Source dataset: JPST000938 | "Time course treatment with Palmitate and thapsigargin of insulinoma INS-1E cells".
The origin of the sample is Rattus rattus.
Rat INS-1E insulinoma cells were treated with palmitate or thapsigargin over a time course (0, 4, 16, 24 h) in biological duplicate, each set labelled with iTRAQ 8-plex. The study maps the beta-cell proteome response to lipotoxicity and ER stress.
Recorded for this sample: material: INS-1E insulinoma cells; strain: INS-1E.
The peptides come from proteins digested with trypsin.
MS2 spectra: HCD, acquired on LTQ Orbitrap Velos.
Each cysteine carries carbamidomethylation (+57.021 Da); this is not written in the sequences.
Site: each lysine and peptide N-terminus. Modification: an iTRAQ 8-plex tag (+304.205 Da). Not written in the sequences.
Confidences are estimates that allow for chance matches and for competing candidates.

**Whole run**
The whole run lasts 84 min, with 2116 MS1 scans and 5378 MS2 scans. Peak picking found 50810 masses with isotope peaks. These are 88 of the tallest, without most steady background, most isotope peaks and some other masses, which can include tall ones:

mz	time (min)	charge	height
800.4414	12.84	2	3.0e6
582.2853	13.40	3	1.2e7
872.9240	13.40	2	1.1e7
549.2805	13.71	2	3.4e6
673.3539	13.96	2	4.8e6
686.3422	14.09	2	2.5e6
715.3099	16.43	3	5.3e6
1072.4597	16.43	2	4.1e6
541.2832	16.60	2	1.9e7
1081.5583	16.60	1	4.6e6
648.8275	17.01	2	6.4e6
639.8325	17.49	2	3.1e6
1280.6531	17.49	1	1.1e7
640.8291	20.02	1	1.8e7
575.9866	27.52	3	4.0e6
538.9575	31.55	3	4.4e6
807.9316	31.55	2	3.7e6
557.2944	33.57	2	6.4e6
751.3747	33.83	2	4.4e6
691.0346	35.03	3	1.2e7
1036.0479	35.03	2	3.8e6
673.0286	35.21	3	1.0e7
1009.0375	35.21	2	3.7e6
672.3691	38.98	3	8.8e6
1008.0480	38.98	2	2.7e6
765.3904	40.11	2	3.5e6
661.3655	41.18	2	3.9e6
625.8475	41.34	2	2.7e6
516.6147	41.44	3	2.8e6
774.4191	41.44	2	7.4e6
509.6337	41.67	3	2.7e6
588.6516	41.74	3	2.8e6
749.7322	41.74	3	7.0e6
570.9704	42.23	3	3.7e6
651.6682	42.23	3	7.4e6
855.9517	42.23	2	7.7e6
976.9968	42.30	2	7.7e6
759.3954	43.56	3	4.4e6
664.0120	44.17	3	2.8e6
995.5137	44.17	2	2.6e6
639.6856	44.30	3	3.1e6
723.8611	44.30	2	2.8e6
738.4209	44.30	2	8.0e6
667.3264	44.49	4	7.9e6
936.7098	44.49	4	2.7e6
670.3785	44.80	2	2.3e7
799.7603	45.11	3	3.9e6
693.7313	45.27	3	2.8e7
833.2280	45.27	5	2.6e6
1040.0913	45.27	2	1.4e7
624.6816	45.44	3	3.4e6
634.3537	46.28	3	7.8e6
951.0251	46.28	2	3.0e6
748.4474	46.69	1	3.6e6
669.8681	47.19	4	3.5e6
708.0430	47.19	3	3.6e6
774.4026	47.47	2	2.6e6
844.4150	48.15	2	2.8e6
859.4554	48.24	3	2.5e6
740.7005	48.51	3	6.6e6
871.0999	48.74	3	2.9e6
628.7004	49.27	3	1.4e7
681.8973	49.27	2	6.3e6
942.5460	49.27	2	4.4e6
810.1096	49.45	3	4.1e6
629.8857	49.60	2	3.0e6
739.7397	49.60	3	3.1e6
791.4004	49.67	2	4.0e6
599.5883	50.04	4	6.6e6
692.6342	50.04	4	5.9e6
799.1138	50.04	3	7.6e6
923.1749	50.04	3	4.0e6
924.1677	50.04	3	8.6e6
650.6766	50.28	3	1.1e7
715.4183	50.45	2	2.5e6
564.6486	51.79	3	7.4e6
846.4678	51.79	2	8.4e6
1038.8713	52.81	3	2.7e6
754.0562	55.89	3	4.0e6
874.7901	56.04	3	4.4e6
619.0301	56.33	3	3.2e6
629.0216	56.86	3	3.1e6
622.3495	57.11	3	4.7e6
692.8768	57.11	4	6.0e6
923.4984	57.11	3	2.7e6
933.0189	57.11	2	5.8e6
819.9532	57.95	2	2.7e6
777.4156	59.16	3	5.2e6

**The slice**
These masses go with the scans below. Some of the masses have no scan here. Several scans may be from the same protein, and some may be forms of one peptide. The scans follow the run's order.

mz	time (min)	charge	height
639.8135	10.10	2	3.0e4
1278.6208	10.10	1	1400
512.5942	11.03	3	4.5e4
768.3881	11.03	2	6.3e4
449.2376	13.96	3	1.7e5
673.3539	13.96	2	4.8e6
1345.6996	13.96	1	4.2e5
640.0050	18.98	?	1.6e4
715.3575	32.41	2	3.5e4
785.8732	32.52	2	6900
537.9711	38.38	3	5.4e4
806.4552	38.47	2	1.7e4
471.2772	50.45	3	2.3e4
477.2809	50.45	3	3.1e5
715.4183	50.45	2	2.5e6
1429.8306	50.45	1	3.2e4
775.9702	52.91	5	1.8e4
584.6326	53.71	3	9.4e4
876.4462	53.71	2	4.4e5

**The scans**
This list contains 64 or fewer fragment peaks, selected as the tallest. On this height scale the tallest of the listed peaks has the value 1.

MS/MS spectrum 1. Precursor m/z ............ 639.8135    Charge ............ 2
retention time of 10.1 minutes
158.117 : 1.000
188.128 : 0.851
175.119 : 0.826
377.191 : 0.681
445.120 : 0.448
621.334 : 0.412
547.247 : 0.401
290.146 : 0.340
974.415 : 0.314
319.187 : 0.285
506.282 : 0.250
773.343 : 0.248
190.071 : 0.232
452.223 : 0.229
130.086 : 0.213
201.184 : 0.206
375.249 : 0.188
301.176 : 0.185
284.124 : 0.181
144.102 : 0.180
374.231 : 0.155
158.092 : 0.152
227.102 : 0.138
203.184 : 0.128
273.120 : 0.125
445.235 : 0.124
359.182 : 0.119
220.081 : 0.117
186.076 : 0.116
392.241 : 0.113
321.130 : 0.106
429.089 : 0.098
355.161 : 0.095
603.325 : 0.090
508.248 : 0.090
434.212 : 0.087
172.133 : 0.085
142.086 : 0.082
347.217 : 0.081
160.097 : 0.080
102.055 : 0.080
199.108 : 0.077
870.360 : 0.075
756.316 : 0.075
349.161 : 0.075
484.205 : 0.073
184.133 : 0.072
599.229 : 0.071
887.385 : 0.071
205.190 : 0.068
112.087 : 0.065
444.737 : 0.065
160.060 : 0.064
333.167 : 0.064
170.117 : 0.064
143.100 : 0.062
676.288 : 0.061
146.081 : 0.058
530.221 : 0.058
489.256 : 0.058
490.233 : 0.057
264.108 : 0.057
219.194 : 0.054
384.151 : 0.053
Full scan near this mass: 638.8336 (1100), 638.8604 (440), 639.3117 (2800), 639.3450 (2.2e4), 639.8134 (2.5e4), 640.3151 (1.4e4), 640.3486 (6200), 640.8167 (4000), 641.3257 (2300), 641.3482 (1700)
Assigned peaks:
102.055 → immonium E
112.087 → immonium R-NH3
158.092 → y1-NH3+
175.119 → y1+
273.120 → y2-NH3+
284.124 → internal PEG
290.146 → y2+
355.161 → internal PEGA
392.241 → b1+
484.205 → internal PEGAE
489.256 → b2-NH3+
506.282 → b2+
530.221 → y5-NH3+
547.247 → y5+
599.229 → internal PEGAED
676.288 → y6+
756.316 → y7-NH3+
773.343 → y7+
870.360 → y8-NH3+
887.385 → y8+
Rank 1: SNPEGAEDR 0.99

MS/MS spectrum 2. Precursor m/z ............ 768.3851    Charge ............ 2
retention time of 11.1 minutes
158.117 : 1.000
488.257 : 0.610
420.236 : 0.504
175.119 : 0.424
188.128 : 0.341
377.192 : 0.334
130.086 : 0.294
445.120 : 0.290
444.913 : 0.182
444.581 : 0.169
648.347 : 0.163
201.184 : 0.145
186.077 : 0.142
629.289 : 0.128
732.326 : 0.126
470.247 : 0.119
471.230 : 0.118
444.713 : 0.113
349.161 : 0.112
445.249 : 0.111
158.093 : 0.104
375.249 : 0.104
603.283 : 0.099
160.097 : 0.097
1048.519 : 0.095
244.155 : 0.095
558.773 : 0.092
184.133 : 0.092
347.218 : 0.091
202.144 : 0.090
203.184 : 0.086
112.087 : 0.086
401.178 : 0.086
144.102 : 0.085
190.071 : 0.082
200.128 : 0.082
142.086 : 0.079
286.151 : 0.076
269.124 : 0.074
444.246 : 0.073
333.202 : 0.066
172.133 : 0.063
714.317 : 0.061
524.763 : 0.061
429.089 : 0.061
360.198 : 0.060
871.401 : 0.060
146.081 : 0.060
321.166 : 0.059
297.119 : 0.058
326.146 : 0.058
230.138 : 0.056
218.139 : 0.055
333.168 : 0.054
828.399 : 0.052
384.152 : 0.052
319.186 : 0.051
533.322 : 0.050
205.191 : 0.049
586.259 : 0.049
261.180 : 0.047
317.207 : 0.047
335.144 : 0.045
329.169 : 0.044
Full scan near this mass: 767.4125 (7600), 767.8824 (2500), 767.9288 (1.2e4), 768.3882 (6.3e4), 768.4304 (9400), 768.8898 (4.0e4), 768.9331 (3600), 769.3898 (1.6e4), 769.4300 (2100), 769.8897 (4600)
Assigned peaks:
112.087 → immonium R-NH3
158.093 → y1-NH3+
175.119 → y1+
286.151 → y2-NH3+
360.198 → y3+
401.178 → internal DRE
420.236 → b1+
444.713 → y7++
470.247 → y4-H2O+
471.230 → y4-NH3+
488.257 → y4+
524.763 → b6++
533.322 → b2+
558.773 → y9++
586.259 → y5-NH3+
603.283 → y5+
648.347 → b3+
714.317 → y6-H2O+
732.326 → y6+
871.401 → y7-NH3+
1048.519 → b6+
Rank 1: DLDREDQGQR 0.99

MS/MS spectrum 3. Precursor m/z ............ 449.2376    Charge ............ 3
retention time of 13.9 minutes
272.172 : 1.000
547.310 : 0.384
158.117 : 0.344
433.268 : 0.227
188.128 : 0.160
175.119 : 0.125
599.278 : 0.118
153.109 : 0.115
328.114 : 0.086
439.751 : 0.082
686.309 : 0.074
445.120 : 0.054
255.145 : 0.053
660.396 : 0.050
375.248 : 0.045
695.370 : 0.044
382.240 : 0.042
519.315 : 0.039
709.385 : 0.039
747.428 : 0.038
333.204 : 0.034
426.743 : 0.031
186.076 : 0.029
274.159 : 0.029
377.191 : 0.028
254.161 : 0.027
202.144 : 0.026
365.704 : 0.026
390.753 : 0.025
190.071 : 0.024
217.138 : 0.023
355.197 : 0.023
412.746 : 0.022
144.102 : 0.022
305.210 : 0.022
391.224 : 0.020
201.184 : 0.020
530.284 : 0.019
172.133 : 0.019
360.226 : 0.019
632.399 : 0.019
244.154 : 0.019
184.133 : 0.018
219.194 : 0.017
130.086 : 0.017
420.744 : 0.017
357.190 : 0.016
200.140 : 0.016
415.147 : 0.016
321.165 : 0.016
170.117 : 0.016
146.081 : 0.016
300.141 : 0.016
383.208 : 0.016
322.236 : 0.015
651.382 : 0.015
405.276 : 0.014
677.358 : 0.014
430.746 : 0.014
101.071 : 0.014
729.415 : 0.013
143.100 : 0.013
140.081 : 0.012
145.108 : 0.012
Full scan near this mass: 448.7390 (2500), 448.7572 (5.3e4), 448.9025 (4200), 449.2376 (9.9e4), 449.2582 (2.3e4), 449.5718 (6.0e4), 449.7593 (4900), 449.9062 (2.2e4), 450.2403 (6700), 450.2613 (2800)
Assigned peaks:
101.071 → immonium Q
175.119 → y1+
254.161 → y2-H2O+
255.145 → y2-NH3+
272.172 → y2+
300.141 → y5++
305.210 → whole tag
328.114 → internal PDD
405.276 → a1+
415.147 → internal SPDD
433.268 → b1+
519.315 → a2+
530.284 → b2-NH3+
547.310 → b2+
599.278 → y5+
632.399 → a3+
660.396 → b3+
686.309 → y6+
729.415 → b4-H2O+
747.428 → b4+
Rank 1: QNLSPDDPR 0.99

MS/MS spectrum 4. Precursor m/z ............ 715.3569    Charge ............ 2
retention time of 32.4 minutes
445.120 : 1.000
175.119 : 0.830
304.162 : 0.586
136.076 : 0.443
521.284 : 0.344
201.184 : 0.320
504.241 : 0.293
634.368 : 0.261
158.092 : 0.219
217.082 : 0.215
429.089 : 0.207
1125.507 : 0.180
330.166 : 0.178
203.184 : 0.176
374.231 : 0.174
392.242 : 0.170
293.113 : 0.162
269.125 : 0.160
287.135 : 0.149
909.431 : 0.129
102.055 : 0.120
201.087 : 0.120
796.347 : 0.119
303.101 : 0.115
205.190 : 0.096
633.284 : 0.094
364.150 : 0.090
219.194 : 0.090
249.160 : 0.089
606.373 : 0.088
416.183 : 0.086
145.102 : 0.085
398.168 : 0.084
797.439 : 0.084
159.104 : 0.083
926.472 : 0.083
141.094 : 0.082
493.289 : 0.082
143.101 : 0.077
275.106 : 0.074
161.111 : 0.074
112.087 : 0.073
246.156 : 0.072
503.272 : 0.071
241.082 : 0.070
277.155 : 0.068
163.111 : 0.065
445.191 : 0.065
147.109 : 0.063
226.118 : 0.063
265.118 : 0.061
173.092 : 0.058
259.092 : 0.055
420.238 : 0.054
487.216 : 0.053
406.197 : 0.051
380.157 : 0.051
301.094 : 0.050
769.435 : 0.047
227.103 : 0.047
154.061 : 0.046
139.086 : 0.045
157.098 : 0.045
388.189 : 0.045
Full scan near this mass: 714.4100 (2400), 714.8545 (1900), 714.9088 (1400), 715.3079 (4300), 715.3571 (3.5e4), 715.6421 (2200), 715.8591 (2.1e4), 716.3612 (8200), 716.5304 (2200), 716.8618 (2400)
Assigned peaks:
102.055 → immonium E
112.087 → immonium R-NH3
136.076 → immonium Y
158.092 → y1-NH3+
173.092 → internal EA-CO
175.119 → y1+
201.087 → internal EA
241.082 → internal EE-H2O
249.160 → internal LY-CO
259.092 → internal EE
265.118 → internal YE-CO
275.106 → internal YE-H2O
277.155 → internal LY
287.135 → y2-NH3+
293.113 → internal YE
304.162 → y2+
364.150 → internal YEA
388.189 → internal ELY-H2O
392.242 → b1+
406.197 → internal ELY
487.216 → y4-NH3+
493.289 → a2+
503.272 → b2-H2O+
504.241 → y4+
521.284 → b2+
606.373 → a3+
633.284 → y5+
634.368 → b3+
769.435 → a4+
796.347 → y6+
797.439 → b4+
909.431 → y7+
926.472 → b5+
Rank 1: SELYEAEER 0.99

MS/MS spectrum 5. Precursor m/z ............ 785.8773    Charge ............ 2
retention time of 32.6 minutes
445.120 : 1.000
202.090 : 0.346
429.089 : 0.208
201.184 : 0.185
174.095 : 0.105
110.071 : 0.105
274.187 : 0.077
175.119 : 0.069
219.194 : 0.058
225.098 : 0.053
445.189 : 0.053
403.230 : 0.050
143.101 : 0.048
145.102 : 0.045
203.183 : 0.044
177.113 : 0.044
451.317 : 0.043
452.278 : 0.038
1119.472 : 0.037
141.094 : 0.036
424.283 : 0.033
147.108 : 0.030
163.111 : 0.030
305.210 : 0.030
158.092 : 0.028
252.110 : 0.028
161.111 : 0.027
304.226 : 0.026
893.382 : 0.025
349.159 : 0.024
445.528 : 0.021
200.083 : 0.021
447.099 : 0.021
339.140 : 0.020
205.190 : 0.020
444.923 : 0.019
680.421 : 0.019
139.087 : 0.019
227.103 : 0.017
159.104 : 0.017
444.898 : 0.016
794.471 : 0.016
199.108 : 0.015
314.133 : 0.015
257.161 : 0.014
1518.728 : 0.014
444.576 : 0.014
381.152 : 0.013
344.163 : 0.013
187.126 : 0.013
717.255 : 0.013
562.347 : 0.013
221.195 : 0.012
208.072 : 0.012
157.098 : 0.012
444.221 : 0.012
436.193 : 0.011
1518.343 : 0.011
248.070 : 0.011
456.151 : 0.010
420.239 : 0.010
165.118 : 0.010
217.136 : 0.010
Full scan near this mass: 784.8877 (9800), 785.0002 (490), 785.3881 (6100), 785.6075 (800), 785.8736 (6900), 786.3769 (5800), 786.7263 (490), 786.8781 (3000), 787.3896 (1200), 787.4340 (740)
Assigned peaks:
158.092 → y1-NH3+
175.119 → y1+
257.161 → y2-NH3+
274.187 → y2+
305.210 → whole tag
403.230 → y3+
424.283 → a1+
452.278 → b1+
893.382 → y7+
1119.472 → y9+
Rank 1: FPESCQDEVR 0.90

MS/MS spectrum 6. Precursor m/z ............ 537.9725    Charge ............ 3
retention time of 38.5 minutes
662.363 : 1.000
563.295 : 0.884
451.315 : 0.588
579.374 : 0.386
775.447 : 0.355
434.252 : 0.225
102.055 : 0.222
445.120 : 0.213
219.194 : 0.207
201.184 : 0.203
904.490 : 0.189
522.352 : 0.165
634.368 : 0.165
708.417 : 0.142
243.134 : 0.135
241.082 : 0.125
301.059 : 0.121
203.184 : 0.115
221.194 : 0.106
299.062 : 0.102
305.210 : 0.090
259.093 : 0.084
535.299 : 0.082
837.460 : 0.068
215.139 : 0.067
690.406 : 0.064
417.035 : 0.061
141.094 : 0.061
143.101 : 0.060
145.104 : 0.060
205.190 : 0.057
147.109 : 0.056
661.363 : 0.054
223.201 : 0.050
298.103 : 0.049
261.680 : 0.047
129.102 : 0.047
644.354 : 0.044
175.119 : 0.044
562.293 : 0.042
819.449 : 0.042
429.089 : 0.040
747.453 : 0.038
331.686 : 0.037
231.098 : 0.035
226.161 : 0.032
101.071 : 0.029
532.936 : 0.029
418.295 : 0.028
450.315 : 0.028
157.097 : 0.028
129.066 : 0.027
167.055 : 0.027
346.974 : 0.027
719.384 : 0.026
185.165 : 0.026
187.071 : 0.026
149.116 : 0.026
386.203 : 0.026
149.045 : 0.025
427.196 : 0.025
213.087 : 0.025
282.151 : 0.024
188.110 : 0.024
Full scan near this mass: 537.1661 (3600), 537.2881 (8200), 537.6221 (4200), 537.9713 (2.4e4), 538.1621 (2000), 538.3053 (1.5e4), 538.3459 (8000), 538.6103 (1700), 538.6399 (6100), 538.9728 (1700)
Assigned peaks:
101.071 → internal GA-CO
102.055 → immonium E
129.066 → internal GA
187.071 → internal EG
215.139 → internal LE-CO
226.161 → y1++
231.098 → internal EE-CO
241.082 → internal EE-H2O
243.134 → internal LE
259.093 → internal EE
261.680 → y2++
305.210 → whole tag
434.252 → b1+
451.315 → y1+
522.352 → y2+
535.299 → a2+
563.295 → b2+
579.374 → y3+
634.368 → a3+
644.354 → b3-H2O+
662.363 → b3+
690.406 → y4-H2O+
708.417 → y4+
747.453 → a4+
775.447 → b4+
819.449 → y5-H2O+
837.460 → y5+
904.490 → b5+
Rank 1: EEVLEEGAK 0.99

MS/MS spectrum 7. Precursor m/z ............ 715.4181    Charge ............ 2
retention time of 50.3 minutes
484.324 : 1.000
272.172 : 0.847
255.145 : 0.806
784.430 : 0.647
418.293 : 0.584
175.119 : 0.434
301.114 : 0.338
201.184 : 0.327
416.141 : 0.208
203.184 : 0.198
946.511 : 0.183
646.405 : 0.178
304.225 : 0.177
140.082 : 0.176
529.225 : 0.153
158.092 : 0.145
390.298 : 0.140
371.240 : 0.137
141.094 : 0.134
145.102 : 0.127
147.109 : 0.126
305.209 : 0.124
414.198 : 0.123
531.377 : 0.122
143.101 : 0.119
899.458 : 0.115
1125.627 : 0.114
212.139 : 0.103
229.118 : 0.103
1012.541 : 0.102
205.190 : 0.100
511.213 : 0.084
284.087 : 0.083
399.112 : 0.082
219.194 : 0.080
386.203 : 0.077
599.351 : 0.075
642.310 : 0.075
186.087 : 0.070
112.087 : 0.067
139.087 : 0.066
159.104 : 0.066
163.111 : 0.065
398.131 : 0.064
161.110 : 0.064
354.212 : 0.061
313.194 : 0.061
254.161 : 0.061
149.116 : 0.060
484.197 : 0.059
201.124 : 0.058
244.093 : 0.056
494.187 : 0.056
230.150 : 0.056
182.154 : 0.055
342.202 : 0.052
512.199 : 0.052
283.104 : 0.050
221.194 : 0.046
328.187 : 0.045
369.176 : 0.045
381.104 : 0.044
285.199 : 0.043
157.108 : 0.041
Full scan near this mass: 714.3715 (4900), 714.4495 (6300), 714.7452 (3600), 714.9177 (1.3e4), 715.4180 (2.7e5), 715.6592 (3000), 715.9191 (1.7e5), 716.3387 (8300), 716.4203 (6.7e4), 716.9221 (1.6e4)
Assigned peaks:
112.087 → immonium R-NH3
157.108 → y1-H2O+
158.092 → y1-NH3+
175.119 → y1+
186.087 → internal GQ
201.124 → internal LD-CO
229.118 → internal LD
244.093 → internal QD
254.161 → y2-H2O+
255.145 → y2-NH3+
272.172 → y2+
301.114 → internal DGQ
305.209 → whole tag
328.187 → internal DLV
354.212 → y3-NH3+
371.240 → y3+
390.298 → a1+
414.198 → internal LDGQ
416.141 → internal DGQD
418.293 → b1+
484.324 → y4+
531.377 → b2+
599.351 → y5+
646.405 → b3+
784.430 → y7+
899.458 → y8+
946.511 → b6+
1012.541 → y9+
Rank 1: LLDGQDLVPR 0.99

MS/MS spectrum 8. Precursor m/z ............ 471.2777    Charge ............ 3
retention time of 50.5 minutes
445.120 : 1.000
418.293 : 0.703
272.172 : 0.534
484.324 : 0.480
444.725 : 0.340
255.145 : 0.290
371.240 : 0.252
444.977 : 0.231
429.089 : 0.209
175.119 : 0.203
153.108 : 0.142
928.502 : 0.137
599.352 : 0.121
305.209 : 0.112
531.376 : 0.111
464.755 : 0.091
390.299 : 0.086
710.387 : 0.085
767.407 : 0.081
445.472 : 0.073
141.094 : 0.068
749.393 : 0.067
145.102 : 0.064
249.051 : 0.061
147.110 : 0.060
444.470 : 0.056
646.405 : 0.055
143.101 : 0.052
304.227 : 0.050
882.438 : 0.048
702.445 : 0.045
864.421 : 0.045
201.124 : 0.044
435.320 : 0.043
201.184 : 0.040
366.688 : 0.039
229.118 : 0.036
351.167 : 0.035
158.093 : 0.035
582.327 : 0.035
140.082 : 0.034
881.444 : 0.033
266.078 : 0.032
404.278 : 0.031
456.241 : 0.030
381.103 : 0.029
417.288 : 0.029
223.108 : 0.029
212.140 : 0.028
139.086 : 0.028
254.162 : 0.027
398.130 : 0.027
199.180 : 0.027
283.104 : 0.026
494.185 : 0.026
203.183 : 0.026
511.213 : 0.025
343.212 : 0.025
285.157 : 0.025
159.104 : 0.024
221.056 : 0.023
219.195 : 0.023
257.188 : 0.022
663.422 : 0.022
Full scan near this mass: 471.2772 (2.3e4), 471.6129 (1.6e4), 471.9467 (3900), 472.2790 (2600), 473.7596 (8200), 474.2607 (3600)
Relative to scan 7, the neutral mass is about 18.01 Da lighter. Shared peaks include that scan's b1+, b2+, y1+, y2+, y3+, y4+ and y5+. Shifted by that mass: that scan's b6+ to 928.502, y8+ to 881.444.
Assigned peaks:
158.093 → y1-NH3+
175.119 → y1+
201.124 → internal DL-CO
229.118 → internal DL
254.162 → y2-H2O+
255.145 → y2-NH3+
272.172 → y2+
283.104 → internal D[-18.0106]GQ
305.209 → whole tag
371.240 → y3+
390.299 → a1+
398.130 → internal D[-18.0106]GQD
418.293 → b1+
456.241 → internal QDLV
484.324 → y4+
531.376 → b2+
582.327 → y5-NH3+
599.352 → y5+
710.387 → y6-NH3+
767.407 → y7-NH3+
864.421 → y8-NH3+
881.444 → y8+
928.502 → b6+
Rank 1: LLD[-18.0106]GQDLVPR 0.70

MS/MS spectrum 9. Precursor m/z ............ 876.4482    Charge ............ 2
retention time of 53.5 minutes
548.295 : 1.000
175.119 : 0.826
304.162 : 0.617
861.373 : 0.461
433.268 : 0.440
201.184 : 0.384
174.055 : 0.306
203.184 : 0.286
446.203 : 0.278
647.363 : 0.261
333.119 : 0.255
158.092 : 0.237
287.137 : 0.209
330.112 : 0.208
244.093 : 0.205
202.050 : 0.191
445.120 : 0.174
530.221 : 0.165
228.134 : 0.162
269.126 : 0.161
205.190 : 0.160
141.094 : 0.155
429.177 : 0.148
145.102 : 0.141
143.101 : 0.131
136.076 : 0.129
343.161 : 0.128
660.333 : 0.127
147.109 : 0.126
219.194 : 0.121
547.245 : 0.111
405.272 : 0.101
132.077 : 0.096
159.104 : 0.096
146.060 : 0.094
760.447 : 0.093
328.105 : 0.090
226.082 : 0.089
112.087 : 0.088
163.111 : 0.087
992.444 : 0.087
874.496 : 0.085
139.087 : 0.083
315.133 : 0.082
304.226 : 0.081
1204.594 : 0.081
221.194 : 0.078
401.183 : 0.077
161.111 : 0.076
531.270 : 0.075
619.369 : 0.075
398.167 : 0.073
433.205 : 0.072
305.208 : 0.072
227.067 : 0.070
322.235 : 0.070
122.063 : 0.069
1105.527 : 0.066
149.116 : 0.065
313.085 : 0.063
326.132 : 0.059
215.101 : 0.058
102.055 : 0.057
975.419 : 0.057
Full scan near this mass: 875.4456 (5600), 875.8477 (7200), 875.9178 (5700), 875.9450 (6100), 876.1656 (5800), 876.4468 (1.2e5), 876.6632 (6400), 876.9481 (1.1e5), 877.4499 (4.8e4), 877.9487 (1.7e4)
Assigned peaks:
102.055 → immonium E
112.087 → immonium R-NH3
158.092 → y1-NH3+
175.119 → y1+
215.101 → internal DV
226.082 → internal NE-H2O
228.134 → internal LN
244.093 → internal NE
287.137 → y2-NH3+
304.162 → y2+
305.208 → whole tag
333.119 → internal NW[+31.9898]
405.272 → a1+
433.205 → y3+
433.268 → b1+
446.203 → internal LNW[+31.9898]
530.221 → y4-NH3+
531.270 → b2-NH3+
547.245 → y4+
548.295 → b2+
619.369 → a3+
647.363 → b3+
660.333 → y5+
760.447 → b4+
861.373 → y6-NH3+
874.496 → b5+
975.419 → y7-NH3+
992.444 → y7+
1105.527 → y8+
1204.594 → y9+
Rank 1: QDVLNW[+31.9898]LNEER 0.90

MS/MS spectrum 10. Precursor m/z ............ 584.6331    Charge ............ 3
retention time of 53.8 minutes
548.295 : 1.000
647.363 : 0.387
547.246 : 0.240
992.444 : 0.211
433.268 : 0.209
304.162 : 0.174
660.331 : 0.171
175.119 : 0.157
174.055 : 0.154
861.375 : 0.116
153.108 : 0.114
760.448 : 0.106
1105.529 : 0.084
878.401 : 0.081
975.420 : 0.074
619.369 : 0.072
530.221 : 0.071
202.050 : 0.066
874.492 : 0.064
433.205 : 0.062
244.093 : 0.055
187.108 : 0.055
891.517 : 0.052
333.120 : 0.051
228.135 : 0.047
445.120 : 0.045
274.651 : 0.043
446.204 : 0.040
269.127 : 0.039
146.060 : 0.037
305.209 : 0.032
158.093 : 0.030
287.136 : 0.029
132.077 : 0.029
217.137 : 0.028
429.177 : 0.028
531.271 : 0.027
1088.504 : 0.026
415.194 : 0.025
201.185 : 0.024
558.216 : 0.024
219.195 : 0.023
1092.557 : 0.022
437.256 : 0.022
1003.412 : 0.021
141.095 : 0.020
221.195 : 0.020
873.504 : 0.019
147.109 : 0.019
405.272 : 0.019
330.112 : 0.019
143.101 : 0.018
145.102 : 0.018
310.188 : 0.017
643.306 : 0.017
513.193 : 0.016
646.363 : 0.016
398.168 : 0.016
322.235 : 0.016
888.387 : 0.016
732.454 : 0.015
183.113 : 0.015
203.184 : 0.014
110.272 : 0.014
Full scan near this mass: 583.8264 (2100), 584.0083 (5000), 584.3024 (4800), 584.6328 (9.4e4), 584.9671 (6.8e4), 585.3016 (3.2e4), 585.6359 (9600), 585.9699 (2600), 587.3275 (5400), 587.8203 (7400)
The same neutral mass as scan 9, at another charge and at about the same time. The peaks in common include that scan's b5+, y1+, y2+, y3+, y4+, y5+, y7+ and y8+.
Assigned peaks:
158.093 → y1-NH3+
175.119 → y1+
228.135 → internal LN
244.093 → internal NE
287.136 → y2-NH3+
304.162 → y2+
305.209 → whole tag
333.120 → internal NW[+31.9898]
405.272 → a1+
415.194 → y3-H2O+
433.205 → y3+
433.268 → b1+
446.204 → internal LNW[+31.9898]
530.221 → y4-NH3+
531.271 → b2-NH3+
547.246 → y4+
548.295 → b2+
619.369 → a3+
643.306 → y5-NH3+
647.363 → b3+
660.331 → y5+
732.454 → a4+
760.448 → b4+
861.375 → y6-NH3+
874.492 → b5+
878.401 → y6+
975.420 → y7-NH3+
992.444 → y7+
1088.504 → y8-NH3+
1092.557 → b6+
1105.529 → y8+
Rank 1: QDVLNW[+31.9898]LNEER 0.90

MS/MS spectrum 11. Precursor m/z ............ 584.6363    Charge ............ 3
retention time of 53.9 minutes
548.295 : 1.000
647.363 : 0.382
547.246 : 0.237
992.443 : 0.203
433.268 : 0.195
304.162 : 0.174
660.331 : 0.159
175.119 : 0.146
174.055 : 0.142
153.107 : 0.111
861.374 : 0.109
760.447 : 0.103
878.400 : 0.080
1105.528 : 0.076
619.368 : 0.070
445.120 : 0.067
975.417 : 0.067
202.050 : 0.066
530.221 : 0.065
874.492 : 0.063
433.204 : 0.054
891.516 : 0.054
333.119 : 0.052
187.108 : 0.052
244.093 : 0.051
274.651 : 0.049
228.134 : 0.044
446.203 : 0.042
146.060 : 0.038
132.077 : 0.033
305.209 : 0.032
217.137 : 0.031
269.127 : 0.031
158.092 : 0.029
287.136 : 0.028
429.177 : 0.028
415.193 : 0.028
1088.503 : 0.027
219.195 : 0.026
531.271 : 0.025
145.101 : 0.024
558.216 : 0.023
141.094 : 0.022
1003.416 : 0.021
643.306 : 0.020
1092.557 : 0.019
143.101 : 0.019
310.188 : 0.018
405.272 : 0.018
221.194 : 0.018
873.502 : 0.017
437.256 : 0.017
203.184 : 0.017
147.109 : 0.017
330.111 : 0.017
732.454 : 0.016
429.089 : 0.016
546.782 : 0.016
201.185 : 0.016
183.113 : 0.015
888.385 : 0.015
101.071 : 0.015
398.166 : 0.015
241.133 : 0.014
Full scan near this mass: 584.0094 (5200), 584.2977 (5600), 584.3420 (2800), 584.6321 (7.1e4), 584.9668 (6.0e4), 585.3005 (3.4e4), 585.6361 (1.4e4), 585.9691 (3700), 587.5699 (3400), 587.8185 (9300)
The same neutral mass as scan 9, at another charge and at about the same time. Shared peaks include that scan's b5+, y1+, y2+, y3+, y4+, y5+, y7+ and y8+.
Assigned peaks:
101.071 → immonium Q
158.092 → y1-NH3+
175.119 → y1+
228.134 → internal LN
244.093 → internal NE
287.136 → y2-NH3+
304.162 → y2+
305.209 → whole tag
333.119 → internal NW[+31.9898]
405.272 → a1+
415.193 → y3-H2O+
433.204 → y3+
433.268 → b1+
446.203 → internal LNW[+31.9898]
530.221 → y4-NH3+
531.271 → b2-NH3+
547.246 → y4+
548.295 → b2+
619.368 → a3+
643.306 → y5-NH3+
647.363 → b3+
660.331 → y5+
732.454 → a4+
760.447 → b4+
861.374 → y6-NH3+
874.492 → b5+
878.400 → y6+
975.417 → y7-NH3+
992.443 → y7+
1088.503 → y8-NH3+
1092.557 → b6+
1105.528 → y8+
Rank 1: QDVLNW[+31.9898]LNEER 0.90

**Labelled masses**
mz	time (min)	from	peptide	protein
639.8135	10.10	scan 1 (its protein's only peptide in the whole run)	SNPEGAEDR	Babam1 (rests on one peptide)
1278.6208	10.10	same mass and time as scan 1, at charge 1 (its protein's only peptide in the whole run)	SNPEGAEDR	Babam1 (rests on one peptide)
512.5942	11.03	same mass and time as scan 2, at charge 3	DLDREDQGQR	Map1a
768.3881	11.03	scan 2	DLDREDQGQR	Map1a
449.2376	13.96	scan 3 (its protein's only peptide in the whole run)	QNLSPDDPR	Cst6 (rests on one peptide)
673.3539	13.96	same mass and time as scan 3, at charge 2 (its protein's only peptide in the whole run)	QNLSPDDPR	Cst6 (rests on one peptide)
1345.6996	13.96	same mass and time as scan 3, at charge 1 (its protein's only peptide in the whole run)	QNLSPDDPR	Cst6 (rests on one peptide)
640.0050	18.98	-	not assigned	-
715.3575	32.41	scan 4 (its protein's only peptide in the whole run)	SELYEAEER	Pdcd7 (rests on one peptide)
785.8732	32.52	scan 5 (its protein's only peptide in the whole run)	FPESCQDEVR	Cluh (rests on one peptide)
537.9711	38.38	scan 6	EEVLEEGAK	Map1a
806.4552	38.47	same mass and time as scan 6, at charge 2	EEVLEEGAK	Map1a
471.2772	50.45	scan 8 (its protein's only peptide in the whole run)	LLD[-18.0106]GQDLVPR (uncertain)	Fam234a, if the peptide is right (rests on one peptide)
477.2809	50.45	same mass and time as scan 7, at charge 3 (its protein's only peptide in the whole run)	LLDGQDLVPR	Fam234a (rests on one peptide)
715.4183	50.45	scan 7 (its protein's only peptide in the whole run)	LLDGQDLVPR	Fam234a (rests on one peptide)
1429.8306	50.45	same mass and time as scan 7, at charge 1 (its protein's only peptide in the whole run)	LLDGQDLVPR	Fam234a (rests on one peptide)
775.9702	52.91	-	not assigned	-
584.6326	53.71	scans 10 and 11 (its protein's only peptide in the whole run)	QDVLNW[+31.9898]LNEER	Ppp6r3 (rests on one peptide)
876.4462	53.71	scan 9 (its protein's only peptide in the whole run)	QDVLNW[+31.9898]LNEER	Ppp6r3 (rests on one peptide)

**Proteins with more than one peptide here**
- Scans 2 and 6: 2 peptides of Microtubule-associated protein 1A (Map1a, P34926, Rattus norvegicus). These scans cover residues 338-346 and 1402-1411 of its 2774 residues.